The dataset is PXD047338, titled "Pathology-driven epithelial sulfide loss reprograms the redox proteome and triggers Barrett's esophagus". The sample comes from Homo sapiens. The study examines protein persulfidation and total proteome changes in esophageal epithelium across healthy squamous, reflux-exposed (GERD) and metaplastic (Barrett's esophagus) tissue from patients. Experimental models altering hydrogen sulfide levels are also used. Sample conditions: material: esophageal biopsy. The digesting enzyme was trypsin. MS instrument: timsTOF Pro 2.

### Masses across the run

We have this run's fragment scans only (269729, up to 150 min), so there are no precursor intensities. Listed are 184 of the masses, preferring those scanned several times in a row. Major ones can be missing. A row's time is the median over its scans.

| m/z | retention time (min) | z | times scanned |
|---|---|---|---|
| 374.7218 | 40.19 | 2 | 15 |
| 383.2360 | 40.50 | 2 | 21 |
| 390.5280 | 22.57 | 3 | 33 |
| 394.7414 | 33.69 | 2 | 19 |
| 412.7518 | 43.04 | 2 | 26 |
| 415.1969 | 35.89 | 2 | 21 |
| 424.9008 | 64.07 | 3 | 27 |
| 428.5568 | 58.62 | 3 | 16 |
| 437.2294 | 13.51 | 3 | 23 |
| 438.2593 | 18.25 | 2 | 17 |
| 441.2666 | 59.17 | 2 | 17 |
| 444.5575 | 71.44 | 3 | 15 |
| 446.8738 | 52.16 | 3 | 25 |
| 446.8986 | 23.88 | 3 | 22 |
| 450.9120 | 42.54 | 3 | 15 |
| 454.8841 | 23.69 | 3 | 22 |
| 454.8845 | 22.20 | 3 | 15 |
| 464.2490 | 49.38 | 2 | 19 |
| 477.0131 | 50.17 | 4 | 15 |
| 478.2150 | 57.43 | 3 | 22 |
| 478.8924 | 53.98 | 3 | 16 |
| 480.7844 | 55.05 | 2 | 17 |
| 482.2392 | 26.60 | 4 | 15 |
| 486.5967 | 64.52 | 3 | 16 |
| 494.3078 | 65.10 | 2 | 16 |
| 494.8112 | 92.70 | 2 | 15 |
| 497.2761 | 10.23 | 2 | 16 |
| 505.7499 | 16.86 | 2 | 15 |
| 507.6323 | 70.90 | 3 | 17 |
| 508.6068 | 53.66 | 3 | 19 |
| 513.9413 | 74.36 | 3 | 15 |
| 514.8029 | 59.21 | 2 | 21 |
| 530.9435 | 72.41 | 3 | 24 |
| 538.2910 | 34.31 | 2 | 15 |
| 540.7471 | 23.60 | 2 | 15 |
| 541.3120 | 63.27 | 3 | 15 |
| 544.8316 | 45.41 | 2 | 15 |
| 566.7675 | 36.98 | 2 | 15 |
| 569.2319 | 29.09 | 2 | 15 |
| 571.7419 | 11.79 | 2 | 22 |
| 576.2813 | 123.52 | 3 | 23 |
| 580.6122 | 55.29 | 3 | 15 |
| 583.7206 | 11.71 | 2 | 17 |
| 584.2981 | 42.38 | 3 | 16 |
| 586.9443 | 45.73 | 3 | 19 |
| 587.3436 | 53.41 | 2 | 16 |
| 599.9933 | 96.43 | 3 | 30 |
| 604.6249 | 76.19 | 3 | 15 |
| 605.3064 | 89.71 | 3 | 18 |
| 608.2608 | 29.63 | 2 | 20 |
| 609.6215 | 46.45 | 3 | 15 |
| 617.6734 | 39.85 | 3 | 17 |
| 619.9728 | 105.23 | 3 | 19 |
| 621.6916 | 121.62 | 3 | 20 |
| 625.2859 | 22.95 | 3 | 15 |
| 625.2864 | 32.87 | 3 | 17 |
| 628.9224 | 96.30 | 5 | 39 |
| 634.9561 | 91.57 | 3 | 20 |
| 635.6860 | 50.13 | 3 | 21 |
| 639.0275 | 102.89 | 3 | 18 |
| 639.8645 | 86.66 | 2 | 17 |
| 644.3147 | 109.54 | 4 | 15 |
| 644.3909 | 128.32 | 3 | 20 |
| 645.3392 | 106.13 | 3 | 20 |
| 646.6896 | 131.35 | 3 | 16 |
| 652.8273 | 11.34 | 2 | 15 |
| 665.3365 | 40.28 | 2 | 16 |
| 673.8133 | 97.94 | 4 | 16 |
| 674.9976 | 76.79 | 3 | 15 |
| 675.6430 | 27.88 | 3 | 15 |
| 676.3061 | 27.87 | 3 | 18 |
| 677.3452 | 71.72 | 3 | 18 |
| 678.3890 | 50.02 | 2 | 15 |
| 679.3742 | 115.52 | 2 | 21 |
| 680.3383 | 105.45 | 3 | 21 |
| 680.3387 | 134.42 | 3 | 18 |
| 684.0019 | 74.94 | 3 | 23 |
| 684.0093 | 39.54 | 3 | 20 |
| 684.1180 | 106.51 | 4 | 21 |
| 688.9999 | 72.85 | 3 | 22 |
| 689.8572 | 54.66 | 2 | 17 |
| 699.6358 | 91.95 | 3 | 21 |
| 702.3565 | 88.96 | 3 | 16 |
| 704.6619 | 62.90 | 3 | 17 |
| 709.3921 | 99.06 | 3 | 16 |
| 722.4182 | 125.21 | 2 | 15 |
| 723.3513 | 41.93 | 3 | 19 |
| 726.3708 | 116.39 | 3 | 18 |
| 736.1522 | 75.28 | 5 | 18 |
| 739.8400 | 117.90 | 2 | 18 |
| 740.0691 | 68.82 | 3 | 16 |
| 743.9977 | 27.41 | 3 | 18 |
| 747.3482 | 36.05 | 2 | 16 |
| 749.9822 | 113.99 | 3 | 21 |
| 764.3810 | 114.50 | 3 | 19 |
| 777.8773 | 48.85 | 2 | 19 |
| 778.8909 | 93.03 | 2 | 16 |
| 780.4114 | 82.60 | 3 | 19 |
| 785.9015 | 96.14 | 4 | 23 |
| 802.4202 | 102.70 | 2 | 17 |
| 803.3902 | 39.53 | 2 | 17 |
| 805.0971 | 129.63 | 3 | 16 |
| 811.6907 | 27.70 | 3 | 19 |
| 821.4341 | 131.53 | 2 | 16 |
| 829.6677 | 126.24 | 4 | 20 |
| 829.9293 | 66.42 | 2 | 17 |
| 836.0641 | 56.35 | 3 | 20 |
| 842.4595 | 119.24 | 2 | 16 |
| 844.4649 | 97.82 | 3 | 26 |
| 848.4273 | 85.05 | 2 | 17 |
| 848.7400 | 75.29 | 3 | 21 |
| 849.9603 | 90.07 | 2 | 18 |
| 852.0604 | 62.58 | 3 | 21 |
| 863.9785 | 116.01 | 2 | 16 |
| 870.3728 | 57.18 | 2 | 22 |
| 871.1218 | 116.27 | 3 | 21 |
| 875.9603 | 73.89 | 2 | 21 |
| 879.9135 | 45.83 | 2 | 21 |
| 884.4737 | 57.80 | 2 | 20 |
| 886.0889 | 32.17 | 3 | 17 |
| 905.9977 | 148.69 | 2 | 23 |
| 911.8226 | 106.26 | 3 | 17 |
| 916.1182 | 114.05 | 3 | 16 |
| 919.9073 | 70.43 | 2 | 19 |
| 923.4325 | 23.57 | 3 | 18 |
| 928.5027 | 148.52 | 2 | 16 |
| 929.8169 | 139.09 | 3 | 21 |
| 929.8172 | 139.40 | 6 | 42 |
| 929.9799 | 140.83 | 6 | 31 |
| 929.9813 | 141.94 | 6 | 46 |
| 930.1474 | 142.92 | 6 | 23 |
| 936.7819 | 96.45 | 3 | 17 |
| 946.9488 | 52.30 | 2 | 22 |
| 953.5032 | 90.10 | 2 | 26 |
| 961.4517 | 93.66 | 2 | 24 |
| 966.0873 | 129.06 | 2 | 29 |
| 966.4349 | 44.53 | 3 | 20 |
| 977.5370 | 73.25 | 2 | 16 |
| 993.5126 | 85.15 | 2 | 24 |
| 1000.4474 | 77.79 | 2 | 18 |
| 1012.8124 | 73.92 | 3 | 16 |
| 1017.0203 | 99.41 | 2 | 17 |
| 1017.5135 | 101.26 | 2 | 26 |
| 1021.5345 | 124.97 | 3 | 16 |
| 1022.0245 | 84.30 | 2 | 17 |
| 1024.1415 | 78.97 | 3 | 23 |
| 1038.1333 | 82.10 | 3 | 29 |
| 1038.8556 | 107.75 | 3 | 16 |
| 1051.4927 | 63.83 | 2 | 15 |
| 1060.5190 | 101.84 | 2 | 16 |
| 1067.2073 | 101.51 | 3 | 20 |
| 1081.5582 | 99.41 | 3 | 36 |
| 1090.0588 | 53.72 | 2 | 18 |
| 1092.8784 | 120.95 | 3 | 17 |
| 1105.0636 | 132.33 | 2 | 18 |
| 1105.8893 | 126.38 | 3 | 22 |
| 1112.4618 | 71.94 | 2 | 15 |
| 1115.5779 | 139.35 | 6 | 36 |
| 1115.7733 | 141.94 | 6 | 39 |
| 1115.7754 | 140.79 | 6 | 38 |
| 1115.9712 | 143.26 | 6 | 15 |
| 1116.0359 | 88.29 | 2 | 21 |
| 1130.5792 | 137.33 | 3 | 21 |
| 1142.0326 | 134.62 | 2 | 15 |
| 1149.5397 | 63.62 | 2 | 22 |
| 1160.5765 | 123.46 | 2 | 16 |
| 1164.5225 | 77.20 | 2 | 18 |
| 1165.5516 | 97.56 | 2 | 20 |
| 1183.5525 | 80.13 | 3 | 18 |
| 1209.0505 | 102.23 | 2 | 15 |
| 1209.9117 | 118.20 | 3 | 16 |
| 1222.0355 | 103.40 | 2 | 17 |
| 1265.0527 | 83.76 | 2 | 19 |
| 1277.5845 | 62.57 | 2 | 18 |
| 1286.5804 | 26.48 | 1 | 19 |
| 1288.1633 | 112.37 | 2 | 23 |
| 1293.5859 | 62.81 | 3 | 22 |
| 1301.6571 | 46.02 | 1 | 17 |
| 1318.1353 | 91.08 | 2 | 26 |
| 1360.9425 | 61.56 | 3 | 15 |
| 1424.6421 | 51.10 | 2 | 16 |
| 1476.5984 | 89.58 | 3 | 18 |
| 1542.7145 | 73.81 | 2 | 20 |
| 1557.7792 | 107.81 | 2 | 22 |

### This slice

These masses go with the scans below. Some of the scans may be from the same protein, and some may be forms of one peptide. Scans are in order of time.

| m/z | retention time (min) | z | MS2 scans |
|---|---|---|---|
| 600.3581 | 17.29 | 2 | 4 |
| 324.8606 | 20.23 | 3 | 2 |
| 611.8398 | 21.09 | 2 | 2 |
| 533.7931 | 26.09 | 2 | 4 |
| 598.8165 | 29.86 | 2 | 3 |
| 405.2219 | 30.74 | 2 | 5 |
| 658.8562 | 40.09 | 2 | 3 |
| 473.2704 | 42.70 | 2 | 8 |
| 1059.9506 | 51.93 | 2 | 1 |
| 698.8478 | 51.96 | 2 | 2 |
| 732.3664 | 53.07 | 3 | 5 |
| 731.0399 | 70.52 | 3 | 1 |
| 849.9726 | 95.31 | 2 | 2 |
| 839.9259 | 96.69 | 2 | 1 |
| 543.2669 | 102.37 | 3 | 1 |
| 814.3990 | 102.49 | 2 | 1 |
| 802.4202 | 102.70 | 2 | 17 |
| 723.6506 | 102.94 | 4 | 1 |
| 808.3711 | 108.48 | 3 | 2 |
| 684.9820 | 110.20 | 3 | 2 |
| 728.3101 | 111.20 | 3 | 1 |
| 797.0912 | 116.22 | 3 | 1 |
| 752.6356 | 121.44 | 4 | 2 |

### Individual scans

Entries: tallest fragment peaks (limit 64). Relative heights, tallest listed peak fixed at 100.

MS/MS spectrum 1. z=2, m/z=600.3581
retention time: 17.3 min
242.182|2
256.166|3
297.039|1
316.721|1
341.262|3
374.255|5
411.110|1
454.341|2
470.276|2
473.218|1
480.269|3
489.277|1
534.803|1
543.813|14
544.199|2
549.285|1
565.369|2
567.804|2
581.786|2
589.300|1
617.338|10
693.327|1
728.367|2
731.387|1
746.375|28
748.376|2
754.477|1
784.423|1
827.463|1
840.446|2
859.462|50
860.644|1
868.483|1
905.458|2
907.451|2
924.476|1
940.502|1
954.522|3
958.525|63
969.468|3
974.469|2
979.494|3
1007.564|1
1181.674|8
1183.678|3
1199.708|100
Annotation: b2 = 242.182, y3 = 374.255, b4 = 454.341, y4 = 489.277, y9-H2O^2 = 534.803, y9^2 = 543.813, b5-H2O = 565.369, y5 = 617.338, y6-H2O = 728.367, y6 = 746.375, y7 = 859.462, y8 = 958.525, prec = 1199.708
Leading candidate: IKVLEQDKAR 99%
Protein: Desmoplakin (DSP, P15924)

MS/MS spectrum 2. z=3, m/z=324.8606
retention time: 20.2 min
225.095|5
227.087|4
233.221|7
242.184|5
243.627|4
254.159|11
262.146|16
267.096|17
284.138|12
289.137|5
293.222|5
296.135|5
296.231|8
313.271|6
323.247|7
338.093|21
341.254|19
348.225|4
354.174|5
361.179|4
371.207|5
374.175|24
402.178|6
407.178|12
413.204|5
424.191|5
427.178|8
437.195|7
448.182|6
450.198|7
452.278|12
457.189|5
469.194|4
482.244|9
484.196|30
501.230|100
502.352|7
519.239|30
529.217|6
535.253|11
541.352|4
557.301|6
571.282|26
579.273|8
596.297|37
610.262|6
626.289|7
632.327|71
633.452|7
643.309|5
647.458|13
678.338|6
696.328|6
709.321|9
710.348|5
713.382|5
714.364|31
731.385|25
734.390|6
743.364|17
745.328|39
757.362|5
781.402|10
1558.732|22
Compared with scan 1, the neutral mass is about 227.14 Da lighter. Recurring here: that scan's b2. Moved by the same mass: that scan's y6 to 519.239 (y4 here), y7 to 632.327 (y5 here), y8 to 731.385 (y6 here).
Annotation: b2 = 242.184, b3-H2O = 323.247, b3 = 341.254, y4-H2O = 501.230, y4 = 519.239, y5 = 632.327, y6-H2O = 713.382, y6-NH3 = 714.364, y6 = 731.385
Leading candidate: IKVLEQDK 90%
Protein: Desmoplakin (DSP, P15924)

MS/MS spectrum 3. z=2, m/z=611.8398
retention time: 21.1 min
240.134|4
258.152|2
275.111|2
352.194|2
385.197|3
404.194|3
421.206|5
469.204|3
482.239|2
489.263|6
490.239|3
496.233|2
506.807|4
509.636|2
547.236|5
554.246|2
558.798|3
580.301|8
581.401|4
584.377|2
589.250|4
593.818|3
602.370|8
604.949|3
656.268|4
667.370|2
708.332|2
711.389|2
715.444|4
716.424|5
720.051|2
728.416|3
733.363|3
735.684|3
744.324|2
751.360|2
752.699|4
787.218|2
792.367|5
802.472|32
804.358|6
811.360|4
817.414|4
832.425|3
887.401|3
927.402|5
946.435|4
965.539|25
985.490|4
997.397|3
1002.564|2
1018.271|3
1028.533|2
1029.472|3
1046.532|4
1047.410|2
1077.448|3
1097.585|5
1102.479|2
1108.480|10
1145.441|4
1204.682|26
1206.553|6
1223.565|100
Annotation: b2-H2O = 240.134, b3 = 421.206, y6 = 715.444, y7 = 802.472, y8 = 965.539
Leading candidate: EKYSLVEAKR 90%
Protein: Desmoplakin (DSP, P15924)

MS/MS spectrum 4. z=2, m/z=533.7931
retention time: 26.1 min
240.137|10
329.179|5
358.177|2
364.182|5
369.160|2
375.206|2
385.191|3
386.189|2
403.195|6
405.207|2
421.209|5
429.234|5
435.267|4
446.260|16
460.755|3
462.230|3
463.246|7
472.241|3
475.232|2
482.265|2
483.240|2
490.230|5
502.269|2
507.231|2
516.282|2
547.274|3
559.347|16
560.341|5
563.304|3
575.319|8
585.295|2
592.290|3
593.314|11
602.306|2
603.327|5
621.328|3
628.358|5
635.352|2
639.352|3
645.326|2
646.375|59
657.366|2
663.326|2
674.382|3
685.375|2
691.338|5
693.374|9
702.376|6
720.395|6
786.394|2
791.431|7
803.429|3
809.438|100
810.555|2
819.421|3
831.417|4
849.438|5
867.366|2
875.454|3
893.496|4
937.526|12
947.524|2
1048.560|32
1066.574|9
Against scan 3, the neutral mass is about 156.09 Da lighter. The peaks in common include that scan's b3. Shifted by that mass: that scan's y6 to 559.347 (y5 here), y7 to 646.375 (y6 here), y8 to 809.438 (y7 here).
Annotation: b2-H2O = 240.137, y3-H2O = 329.179, b3-H2O = 403.195, b3 = 421.209, y4-NH3 = 429.234, y4 = 446.260, y8-NH3^2 = 460.755, b4-H2O = 490.230, y5 = 559.347, b5 = 621.328, y6-H2O = 628.358, y6 = 646.375, b6-H2O = 702.376, b6 = 720.395, y7-H2O = 791.431, y7 = 809.438, b7-H2O = 831.417, b7 = 849.438, y8 = 937.526, prec = 1066.574
Leading candidate: EKYSLVEAK 99%
Protein: Desmoplakin (DSP, P15924)

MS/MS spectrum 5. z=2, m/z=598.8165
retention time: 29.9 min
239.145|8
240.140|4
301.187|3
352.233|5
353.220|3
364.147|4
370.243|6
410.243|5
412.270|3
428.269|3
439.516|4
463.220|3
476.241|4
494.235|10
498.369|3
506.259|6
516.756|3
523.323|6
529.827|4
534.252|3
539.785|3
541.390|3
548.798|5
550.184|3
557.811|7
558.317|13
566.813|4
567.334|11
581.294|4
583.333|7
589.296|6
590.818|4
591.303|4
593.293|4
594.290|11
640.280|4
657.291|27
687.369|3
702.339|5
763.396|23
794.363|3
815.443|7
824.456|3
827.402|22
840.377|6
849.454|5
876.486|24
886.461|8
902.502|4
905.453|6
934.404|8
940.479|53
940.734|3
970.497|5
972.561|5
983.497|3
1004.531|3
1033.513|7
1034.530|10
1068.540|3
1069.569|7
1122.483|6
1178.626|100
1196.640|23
Annotation: y3-CH4SO = 301.187, b3-H2O = 352.233, b3-NH3 = 353.220, int(YEA) = 364.147, b3 = 370.243, b4-NH3 = 410.243, int(GIYE) = 463.220, y4 = 494.235, b9-H2O^2 = 516.756, b5-NH3 = 523.323, y5-CH4SO = 593.293, y5 = 657.291, y7-CH4SO = 763.396, b7-NH3 = 815.443, y7 = 827.402, y8-CH4SO = 876.486, b8-NH3 = 886.461, y8 = 940.479, b9-NH3 = 1033.513, prec = 1196.640
Leading candidate: QKLGIYEAM[+15.9949]K 90%
Protein: Desmoplakin (DSP, P15924)

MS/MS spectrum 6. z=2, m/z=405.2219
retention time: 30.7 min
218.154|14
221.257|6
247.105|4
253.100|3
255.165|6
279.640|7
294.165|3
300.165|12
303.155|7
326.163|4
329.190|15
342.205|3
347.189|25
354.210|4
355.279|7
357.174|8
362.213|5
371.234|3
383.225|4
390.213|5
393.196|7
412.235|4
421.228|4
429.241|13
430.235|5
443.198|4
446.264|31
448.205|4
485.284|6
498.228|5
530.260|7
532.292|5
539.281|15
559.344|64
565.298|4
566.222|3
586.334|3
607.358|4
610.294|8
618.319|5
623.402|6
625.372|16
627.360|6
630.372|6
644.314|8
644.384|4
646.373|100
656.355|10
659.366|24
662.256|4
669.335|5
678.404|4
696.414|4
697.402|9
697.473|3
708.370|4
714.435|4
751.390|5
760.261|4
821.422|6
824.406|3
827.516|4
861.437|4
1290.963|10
Relative to scan 4, this peptide measures about 257.14 Da lighter. The peaks in common include that scan's y4, y5 and y6.
Annotation: y2 = 218.154, y3 = 347.189, y4-NH3 = 429.241, y4 = 446.264, y5 = 559.344, y6 = 646.373
Leading candidate: YSLVEAK 98%
Protein: Desmoplakin (DSP, P15924)

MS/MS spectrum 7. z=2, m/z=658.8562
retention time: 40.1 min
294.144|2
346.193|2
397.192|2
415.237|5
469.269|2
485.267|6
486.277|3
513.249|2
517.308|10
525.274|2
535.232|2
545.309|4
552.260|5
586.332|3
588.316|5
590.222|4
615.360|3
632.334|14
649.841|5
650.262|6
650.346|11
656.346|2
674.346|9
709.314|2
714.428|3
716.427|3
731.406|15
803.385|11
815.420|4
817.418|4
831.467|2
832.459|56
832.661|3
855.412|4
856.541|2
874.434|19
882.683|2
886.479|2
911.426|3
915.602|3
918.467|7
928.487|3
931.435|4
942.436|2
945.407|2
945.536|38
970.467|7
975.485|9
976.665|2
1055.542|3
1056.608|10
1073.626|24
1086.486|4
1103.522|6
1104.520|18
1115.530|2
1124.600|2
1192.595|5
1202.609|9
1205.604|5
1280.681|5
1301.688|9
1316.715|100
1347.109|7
Annotation: b4 = 485.267, y5 = 517.308, y6 = 632.334, prec-NH3^2 = 650.346, y7 = 731.406, y8-NH3 = 815.420, y8 = 832.459, y9 = 945.536, y10-NH3 = 1056.608, y10 = 1073.626, b11-H2O = 1124.600, prec = 1316.715
Leading candidate: NEKLTVDSAIAR 99%
Protein: Desmoplakin (DSP, P15924)

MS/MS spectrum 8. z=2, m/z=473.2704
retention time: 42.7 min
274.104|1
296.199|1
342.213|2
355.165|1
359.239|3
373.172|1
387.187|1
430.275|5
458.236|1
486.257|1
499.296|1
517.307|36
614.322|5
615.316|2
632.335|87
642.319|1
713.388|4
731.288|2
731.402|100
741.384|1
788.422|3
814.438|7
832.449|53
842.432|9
Against scan 7, this peptide measures about 371.17 Da lighter. The peaks in common include scan 7's y5, y6, y7 and y8.
Annotation: int(DSA) = 274.104, b3-H2O = 296.199, y3-NH3 = 342.213, y3 = 359.239, int(VDSA) = 373.172, int(DSAI) = 387.187, y4 = 430.275, y5-H2O = 499.296, y5 = 517.307, y6-H2O = 614.322, y6 = 632.335, y7-H2O = 713.388, y7 = 731.402, y8-H2O = 814.438, y8 = 832.449
Leading candidate: LTVDSAIAR 99%
Protein: Desmoplakin (DSP, P15924)

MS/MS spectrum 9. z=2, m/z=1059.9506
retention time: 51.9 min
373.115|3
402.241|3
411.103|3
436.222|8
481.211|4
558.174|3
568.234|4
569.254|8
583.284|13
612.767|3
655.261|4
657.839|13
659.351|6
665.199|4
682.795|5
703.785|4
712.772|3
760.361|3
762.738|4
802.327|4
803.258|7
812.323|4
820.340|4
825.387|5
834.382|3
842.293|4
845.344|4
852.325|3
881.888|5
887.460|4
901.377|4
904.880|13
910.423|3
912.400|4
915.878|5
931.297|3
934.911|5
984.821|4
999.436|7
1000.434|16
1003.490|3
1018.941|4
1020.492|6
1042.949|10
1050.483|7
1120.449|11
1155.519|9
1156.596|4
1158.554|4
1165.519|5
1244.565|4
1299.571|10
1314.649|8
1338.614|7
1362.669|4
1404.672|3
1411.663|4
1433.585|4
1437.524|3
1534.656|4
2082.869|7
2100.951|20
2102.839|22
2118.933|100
Annotation: b7-H2O = 568.234, y11-H2O^2 = 569.254, y5 = 583.284, y12-H2O^2 = 612.767, b8-H2O = 655.261, y16-NH3^2 = 802.327, y17-H2O^2 = 845.344, y18^2 = 904.880, y8 = 912.400, y9 = 999.436, b13 = 1120.449, y11 = 1155.519, y13 = 1299.571, b16 = 1437.524
Leading candidate: N[-17.0265]GVGTSSSM[+15.9949]GSGVSDDVFSSSR 35%
Protein: Desmoplakin (DSP, P15924), if the peptide is right

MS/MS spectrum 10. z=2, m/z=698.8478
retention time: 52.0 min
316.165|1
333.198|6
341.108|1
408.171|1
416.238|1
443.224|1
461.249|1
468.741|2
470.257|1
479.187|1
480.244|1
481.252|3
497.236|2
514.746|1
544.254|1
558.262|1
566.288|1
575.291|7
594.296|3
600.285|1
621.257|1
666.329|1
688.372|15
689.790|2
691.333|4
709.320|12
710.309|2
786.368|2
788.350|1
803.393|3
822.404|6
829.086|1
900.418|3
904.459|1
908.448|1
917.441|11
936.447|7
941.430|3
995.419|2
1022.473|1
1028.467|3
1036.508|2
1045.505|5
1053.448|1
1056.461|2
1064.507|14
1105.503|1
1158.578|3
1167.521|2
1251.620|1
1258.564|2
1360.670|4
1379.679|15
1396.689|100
Annotation: none
Leading candidate: unidentified

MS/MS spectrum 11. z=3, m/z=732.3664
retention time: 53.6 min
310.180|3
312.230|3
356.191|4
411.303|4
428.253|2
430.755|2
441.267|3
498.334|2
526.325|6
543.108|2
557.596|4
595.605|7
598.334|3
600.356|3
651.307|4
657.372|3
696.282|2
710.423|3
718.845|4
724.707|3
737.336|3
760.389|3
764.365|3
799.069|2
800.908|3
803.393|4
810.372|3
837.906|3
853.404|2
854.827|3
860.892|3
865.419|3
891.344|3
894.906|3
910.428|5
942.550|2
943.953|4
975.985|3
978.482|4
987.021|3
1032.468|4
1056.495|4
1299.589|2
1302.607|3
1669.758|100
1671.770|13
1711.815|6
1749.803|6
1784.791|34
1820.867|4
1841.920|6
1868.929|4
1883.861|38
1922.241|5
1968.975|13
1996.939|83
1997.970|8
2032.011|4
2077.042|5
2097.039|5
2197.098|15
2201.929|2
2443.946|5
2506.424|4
Annotation: y2 = 310.180, b3 = 312.230, b4 = 411.303, b5 = 526.325, y14 = 1669.758, y15 = 1784.791, b17-NH3 = 1868.929, y16 = 1883.861, y17 = 1996.939, y18-CH4SO = 2032.011
Leading candidate: VVIVDPETNKEM[+15.9949]SVQEAYK 90%
Protein: Desmoplakin (DSP, P15924)

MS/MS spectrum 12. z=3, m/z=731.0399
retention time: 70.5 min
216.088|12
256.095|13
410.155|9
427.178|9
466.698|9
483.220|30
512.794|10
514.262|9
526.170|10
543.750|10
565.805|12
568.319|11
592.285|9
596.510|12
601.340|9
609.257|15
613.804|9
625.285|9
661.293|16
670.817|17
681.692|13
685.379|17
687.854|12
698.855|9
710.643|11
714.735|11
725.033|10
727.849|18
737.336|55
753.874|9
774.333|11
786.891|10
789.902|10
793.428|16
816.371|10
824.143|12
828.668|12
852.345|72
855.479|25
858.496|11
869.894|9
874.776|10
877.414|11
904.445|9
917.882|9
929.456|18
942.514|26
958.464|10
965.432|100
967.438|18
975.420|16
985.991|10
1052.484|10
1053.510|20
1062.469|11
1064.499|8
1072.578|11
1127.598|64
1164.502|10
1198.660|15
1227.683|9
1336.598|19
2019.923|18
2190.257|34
Annotation: y8^2 = 483.220, y5 = 609.257, y11^2 = 625.285, b6 = 685.379, prec-H2O^3 = 725.033, y6 = 737.336, y14^2 = 753.874, y7 = 852.345, b8 = 855.479, b9 = 942.514, b18^2 = 958.464, y8 = 965.432, y9 = 1064.499, b11 = 1127.598, y12 = 1336.598
Leading candidate: KLSLQDAVSQGVIDQDM[+15.9949]ATR 90%
Protein: Desmoplakin (DSP, P15924)

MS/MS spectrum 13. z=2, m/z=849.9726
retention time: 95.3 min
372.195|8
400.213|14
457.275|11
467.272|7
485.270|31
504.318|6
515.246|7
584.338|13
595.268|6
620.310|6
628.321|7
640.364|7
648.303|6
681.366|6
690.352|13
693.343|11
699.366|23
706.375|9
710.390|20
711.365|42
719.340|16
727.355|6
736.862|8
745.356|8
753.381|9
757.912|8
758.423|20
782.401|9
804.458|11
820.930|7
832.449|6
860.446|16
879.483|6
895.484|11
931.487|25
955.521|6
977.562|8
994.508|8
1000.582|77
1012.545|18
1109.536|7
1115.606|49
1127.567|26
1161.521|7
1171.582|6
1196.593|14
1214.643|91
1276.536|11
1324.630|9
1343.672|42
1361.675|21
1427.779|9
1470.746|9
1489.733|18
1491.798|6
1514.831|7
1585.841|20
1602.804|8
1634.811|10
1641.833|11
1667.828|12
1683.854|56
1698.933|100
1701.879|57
Annotation: a6 = 457.275, b6 = 485.270, y4 = 504.318, b7 = 584.338, b8 = 699.366, y15^2 = 757.912, y7 = 804.458, b10 = 895.484, y9 = 1000.582, y10 = 1115.606, y14 = 1427.779, y15 = 1514.831, y16 = 1585.841, prec = 1698.933
Leading candidate: IASGGVVDPVNSVFLPK 99%
Protein: Desmoplakin (DSP, P15924)

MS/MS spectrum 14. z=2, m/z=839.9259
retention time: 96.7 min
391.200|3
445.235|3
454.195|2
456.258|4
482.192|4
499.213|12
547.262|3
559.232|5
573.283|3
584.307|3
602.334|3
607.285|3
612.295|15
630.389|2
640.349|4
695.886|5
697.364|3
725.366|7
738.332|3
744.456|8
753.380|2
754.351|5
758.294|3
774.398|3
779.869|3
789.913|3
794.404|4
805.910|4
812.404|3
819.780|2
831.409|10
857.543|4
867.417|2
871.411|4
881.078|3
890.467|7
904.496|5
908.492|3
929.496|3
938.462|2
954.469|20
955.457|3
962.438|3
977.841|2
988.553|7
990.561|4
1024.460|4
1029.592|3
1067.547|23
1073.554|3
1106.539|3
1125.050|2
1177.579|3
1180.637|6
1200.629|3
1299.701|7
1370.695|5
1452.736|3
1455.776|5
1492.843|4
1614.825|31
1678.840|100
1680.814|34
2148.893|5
Annotation: b5-NH3 = 482.192, b5 = 499.213, y5 = 607.285, b6 = 612.295, y6 = 754.351, b8-H2O = 794.404, b8 = 812.404, prec-NH3^2 = 831.409, y8-CH4SO = 890.467, y8 = 954.469, y9 = 1067.547, y10 = 1180.637, b11 = 1200.629, y13 = 1452.736, prec = 1678.840
Leading candidate: PETGNIISLFQAM[+15.9949]NK 99%
Protein: Desmoplakin (DSP, P15924)

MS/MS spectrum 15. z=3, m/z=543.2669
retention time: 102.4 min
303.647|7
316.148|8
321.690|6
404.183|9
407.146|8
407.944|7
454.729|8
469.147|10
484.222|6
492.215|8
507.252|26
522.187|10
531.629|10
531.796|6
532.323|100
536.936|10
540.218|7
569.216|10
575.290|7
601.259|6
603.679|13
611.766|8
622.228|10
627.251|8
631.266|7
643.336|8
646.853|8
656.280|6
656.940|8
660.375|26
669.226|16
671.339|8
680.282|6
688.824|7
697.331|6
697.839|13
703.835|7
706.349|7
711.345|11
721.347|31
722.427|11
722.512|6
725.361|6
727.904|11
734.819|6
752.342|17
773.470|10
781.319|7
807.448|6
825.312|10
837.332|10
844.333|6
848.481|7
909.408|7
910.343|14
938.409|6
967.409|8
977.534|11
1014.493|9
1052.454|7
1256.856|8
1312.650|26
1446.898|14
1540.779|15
Annotation: b3 = 316.148, y7-H2O^2 = 454.729, y8^2 = 507.252, y4 = 532.323, y5 = 660.375, y12^2 = 721.347, y6 = 773.470, b8-H2O = 837.332, y11 = 1312.650, y13 = 1540.779
Leading candidate: SVEEVASEIQPFLR with an aluminium ion in place of three protons (+23.958 Da) (unlocalised) 90%
Protein: Desmoplakin (DSP, P15924)

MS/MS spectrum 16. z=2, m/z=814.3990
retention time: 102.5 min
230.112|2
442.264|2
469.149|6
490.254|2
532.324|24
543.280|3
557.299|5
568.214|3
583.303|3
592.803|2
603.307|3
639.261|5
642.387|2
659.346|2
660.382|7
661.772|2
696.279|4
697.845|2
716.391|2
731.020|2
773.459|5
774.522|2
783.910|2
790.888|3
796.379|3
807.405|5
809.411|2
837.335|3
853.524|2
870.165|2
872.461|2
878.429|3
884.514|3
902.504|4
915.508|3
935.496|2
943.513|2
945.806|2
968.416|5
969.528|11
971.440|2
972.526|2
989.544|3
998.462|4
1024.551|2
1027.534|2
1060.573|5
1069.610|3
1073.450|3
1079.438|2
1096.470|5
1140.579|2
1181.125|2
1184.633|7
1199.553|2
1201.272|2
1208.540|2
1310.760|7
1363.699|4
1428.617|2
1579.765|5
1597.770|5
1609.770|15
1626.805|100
The same neutral mass as scan 15, at another charge and at about the same time. A modification may sit on another residue here, which would move the fragments between the two sites. The peaks in common include that scan's y4, y5 and y6.
Annotation: b4 = 469.149, y4 = 532.324, b5 = 568.214, b6 = 639.261, y5 = 660.382, y6 = 773.459, y7 = 902.504, b9 = 968.416, y8-NH3 = 972.526, y8 = 989.544, y9 = 1060.573, b10-NH3 = 1079.438, b10 = 1096.470
Leading candidate: SVEEVASEIQPFLR, carrying an aluminium ion in place of three protons (+23.958 Da) at an undetermined site 90%
Protein: Desmoplakin (DSP, P15924)

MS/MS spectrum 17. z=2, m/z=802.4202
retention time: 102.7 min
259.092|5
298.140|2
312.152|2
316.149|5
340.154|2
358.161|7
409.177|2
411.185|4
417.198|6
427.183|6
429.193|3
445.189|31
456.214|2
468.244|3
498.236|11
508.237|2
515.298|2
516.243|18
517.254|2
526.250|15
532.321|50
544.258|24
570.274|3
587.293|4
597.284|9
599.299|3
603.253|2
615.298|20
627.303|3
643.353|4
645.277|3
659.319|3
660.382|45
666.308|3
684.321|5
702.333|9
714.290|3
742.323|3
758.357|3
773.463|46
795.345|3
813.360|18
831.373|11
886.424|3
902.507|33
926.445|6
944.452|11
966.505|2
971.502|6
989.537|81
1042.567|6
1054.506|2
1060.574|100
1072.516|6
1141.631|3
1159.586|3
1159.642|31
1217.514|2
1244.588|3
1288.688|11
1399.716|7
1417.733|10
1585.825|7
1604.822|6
Relative to scan 15, this peptide measures about 23.95 Da lighter. Shared peaks include that scan's b3, y4, y5 and y6. Moved by the same mass: scan 15's y11 to 1288.688.
Annotation: int(EE) = 259.092, b3-H2O = 298.140, b3 = 316.149, int(VEE) = 358.161, a4 = 417.198, b4-H2O = 427.183, int(EEVA) = 429.193, b4 = 445.189, int(EIQP) = 468.244, y4-NH3 = 515.298, b5-H2O = 526.250, y4 = 532.321, b5 = 544.258, b6-H2O = 597.284, b6 = 615.298, y5-NH3 = 643.353, y5 = 660.382, b7-H2O = 684.321, b7 = 702.333, y6 = 773.463, b8-H2O = 813.360, b8 = 831.373, y7 = 902.507, b9-H2O = 926.445, b9 = 944.452, y8 = 989.537, y9-H2O = 1042.567, b10-H2O = 1054.506, y9 = 1060.574, b10 = 1072.516, y10-H2O = 1141.631, y10 = 1159.642, y11 = 1288.688, y12-H2O = 1399.716, y12 = 1417.733
Leading candidate: SVEEVASEIQPFLR 99%
Protein: Desmoplakin (DSP, P15924)

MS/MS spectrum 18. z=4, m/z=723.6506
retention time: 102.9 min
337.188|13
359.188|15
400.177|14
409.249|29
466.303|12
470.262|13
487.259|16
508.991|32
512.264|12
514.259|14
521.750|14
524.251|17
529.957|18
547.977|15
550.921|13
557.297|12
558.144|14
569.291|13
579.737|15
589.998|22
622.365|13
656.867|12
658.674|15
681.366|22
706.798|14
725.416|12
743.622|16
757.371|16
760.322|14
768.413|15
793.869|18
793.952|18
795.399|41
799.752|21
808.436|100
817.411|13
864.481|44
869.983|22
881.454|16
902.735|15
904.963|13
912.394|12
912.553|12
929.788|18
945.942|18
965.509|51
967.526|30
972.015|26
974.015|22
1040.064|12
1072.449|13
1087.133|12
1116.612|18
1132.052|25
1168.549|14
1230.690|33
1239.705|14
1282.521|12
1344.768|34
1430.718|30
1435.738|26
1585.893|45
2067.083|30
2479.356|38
Annotation: y4 = 524.251, y8 = 864.481, y17^2 = 904.963, y9 = 965.509, b11 = 1230.690, y14 = 1435.738, b14 = 1585.893, b20-H2O = 2067.083
Leading candidate: KKLISPESTVM[+15.9949]LLEAQAATGGIIDPHR 90%
Protein: Desmoplakin (DSP, P15924)

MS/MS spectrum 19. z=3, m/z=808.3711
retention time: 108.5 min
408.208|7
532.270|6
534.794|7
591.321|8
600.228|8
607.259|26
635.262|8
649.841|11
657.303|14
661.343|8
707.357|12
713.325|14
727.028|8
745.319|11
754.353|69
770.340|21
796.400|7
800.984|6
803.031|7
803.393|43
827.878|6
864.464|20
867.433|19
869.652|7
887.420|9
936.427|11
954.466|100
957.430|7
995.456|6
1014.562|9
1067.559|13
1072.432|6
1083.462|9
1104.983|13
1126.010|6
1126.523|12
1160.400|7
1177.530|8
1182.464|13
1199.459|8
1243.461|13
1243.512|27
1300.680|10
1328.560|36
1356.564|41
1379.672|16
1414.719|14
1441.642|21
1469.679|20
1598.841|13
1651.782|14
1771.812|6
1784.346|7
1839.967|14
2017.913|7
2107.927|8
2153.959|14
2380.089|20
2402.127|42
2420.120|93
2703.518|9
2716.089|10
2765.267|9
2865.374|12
Annotation: y6 = 754.353, y14^2 = 803.393, y7 = 867.433, y8 = 954.466, y17-H2O^2 = 957.430, y9 = 1067.559, b10 = 1072.432, b12 = 1243.461, a13 = 1328.560, b13 = 1356.564, b16-H2O = 1651.782
Leading candidate: AVTGYNDPETGNIISLFQAM[+15.9949]NK with an aluminium ion in place of three protons (+23.958 Da); the site is not settled 40%
Protein: Desmoplakin (DSP, P15924), if the peptide is right

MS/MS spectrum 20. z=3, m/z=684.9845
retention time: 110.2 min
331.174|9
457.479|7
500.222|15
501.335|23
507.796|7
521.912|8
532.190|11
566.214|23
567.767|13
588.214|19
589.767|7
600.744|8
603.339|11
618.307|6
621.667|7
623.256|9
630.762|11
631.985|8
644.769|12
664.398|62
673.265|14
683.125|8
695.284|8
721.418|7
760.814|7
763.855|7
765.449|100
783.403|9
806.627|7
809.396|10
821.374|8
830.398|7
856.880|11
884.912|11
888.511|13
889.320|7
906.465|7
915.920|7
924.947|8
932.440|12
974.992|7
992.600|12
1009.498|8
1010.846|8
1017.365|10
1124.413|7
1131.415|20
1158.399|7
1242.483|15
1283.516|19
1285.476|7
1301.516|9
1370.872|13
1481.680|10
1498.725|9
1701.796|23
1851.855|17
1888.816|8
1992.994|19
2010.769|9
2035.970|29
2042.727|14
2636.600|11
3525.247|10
Annotation: y4 = 501.335, b5 = 588.214, y5 = 664.398, y6 = 765.449, y15-H2O^2 = 915.920, y15^2 = 924.947, b10-NH3 = 1158.399, y14 = 1701.796, b16-H2O = 1888.816
Leading candidate: GFFDPNTEENLTYLQLK with an aluminium ion in place of three protons (+23.958 Da) (unlocalised) 40%
Protein: Desmoplakin (DSP, P15924), if the peptide is right

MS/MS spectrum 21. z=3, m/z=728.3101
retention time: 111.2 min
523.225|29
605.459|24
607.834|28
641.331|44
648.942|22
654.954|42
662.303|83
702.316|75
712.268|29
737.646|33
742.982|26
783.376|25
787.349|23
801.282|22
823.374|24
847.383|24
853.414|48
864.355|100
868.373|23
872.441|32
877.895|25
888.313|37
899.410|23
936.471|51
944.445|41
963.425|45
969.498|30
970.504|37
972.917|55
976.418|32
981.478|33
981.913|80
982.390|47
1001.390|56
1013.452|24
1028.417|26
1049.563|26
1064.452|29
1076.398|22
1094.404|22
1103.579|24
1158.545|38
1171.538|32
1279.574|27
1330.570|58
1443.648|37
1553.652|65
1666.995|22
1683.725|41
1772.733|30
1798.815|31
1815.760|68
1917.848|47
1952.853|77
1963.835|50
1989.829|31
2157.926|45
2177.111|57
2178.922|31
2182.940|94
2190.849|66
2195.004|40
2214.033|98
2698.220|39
Annotation: y17^3 = 654.954, y6 = 662.303, y7 = 801.282, y8 = 888.313, y17-H2O^2 = 972.917, y17^2 = 981.913, y9 = 1001.390, y12 = 1330.570, y13 = 1443.648, y15-H2O = 1683.725, y16 = 1815.760
Leading candidate: GYFNEELSEILSDPSDDTK plus an aluminium ion in place of three protons (+23.958 Da), site not determined 40%
Protein: Desmoplakin (DSP, P15924), if the peptide is right

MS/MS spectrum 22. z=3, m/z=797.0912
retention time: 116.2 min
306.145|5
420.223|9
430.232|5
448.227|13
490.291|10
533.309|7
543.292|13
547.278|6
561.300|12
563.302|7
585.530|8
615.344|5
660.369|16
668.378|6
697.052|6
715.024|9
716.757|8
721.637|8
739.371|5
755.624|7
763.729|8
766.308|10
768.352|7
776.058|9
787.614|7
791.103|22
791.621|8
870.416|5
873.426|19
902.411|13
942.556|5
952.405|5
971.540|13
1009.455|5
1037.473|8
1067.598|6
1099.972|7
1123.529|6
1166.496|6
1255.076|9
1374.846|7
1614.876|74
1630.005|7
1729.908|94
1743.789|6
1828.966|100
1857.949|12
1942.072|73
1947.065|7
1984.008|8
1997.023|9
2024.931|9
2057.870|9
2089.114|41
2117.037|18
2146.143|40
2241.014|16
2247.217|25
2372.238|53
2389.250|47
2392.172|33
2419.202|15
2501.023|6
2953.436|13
Annotation: int(TGF) = 306.145, a5 = 420.223, b5 = 448.227, a6 = 533.309, b6-H2O = 543.292, b6 = 561.300, b7 = 660.369, prec-H2O^3 = 791.103, y17^2 = 971.540, y14 = 1614.876, y15 = 1729.908, y16 = 1828.966, y17 = 1942.072, y18 = 2089.114, y19 = 2146.143, y20 = 2247.217
Leading candidate: AATGFIVDPVSNLRLPVEEAYK 85%
Protein: Desmoplakin (DSP, P15924)

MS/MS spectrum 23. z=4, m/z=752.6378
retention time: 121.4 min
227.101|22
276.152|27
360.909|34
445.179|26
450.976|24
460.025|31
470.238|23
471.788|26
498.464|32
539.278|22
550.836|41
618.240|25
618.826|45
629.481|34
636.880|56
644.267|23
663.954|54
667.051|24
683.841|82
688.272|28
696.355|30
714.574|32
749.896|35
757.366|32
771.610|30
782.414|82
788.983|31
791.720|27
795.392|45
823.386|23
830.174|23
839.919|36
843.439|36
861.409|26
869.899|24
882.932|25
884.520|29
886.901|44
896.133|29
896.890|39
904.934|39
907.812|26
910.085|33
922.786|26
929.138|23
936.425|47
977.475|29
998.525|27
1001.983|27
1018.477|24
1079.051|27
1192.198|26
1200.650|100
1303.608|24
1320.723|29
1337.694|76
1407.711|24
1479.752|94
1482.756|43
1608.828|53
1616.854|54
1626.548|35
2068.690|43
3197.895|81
Annotation: y2 = 276.152, y13^3 = 470.238, y11^2 = 618.826, y13-NH3^2 = 696.355, y15-H2O^2 = 795.392, y16^2 = 839.919, b8 = 843.439, b11 = 1200.650, y12 = 1337.694, y14 = 1479.752
Leading candidate: LISP[+15.9949]ESTVMLLEAQAATGGIIDPHRN[+0.9840]EK 45%; else LISPESTVM[+15.9949]LLEAQAATGGIIDPHRN[+0.9840]EK 25%
These differ only in where the modification sits.
Protein: Desmoplakin (DSP, P15924), if the peptide is right

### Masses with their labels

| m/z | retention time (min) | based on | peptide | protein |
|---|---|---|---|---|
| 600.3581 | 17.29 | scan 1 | IKVLEQDKAR | DSP |
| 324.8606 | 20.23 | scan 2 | IKVLEQDK | DSP |
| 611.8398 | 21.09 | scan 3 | EKYSLVEAKR | DSP |
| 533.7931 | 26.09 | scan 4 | EKYSLVEAK | DSP |
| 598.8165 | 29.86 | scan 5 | QKLGIYEAM[+15.9949]K | DSP |
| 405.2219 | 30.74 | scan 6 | YSLVEAK | DSP |
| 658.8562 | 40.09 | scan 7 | NEKLTVDSAIAR | DSP |
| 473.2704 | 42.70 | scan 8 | LTVDSAIAR | DSP |
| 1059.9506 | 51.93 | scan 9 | N[-17.0265]GVGTSSSM[+15.9949]GSGVSDDVFSSSR (only a guess) | DSP, if the peptide is right |
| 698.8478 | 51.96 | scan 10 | unlabelled | - |
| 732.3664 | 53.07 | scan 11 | VVIVDPETNKEM[+15.9949]SVQEAYK | DSP |
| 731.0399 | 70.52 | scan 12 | KLSLQDAVSQGVIDQDM[+15.9949]ATR | DSP |
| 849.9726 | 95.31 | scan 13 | IASGGVVDPVNSVFLPK | DSP |
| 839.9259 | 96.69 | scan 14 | PETGNIISLFQAM[+15.9949]NK | DSP |
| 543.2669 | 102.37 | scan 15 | SVEEVASEIQPFLR and an aluminium ion in place of three protons (+23.958 Da), position not fixed by the fragments | DSP |
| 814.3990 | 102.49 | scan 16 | SVEEVASEIQPFLR + an aluminium ion in place of three protons (+23.958 Da) (site open) | DSP |
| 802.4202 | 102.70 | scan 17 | SVEEVASEIQPFLR | DSP |
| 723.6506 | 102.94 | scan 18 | KKLISPESTVM[+15.9949]LLEAQAATGGIIDPHR | DSP |
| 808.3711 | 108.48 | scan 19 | AVTGYNDPETGNIISLFQAM[+15.9949]NK and an aluminium ion in place of three protons (+23.958 Da), position not fixed by the fragments (only a guess) | DSP, if the peptide is right |
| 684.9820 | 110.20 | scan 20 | GFFDPNTEENLTYLQLK with an aluminium ion in place of three protons (+23.958 Da); the site is not settled (only a guess) | DSP, if the peptide is right |
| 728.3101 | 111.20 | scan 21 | GYFNEELSEILSDPSDDTK with an aluminium ion in place of three protons (+23.958 Da) (unlocalised) (only a guess) | DSP, if the peptide is right |
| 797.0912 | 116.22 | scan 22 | AATGFIVDPVSNLRLPVEEAYK | DSP |
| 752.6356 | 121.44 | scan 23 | LISP[+15.9949]ESTVMLLEAQAATGGIIDPHRN[+0.9840]EK (only a guess) | DSP, if the peptide is right |

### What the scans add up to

- Scans 1, 2, 3, 4, 5, 6, 7, 8, 11, 12, 13, 14, 15, 16, 17, 18 and 22: 15 peptides of Desmoplakin (DSP, P15924). These scans cover residues 1819-1828, 2000-2013, 2027-2075, 2129-2145, 2270-2279, 2296-2317, 2342-2356, 2466-2484 and 2668-2687 of its 2871 residues. Scans 9, 19, 20, 21 and 23 may belong here too.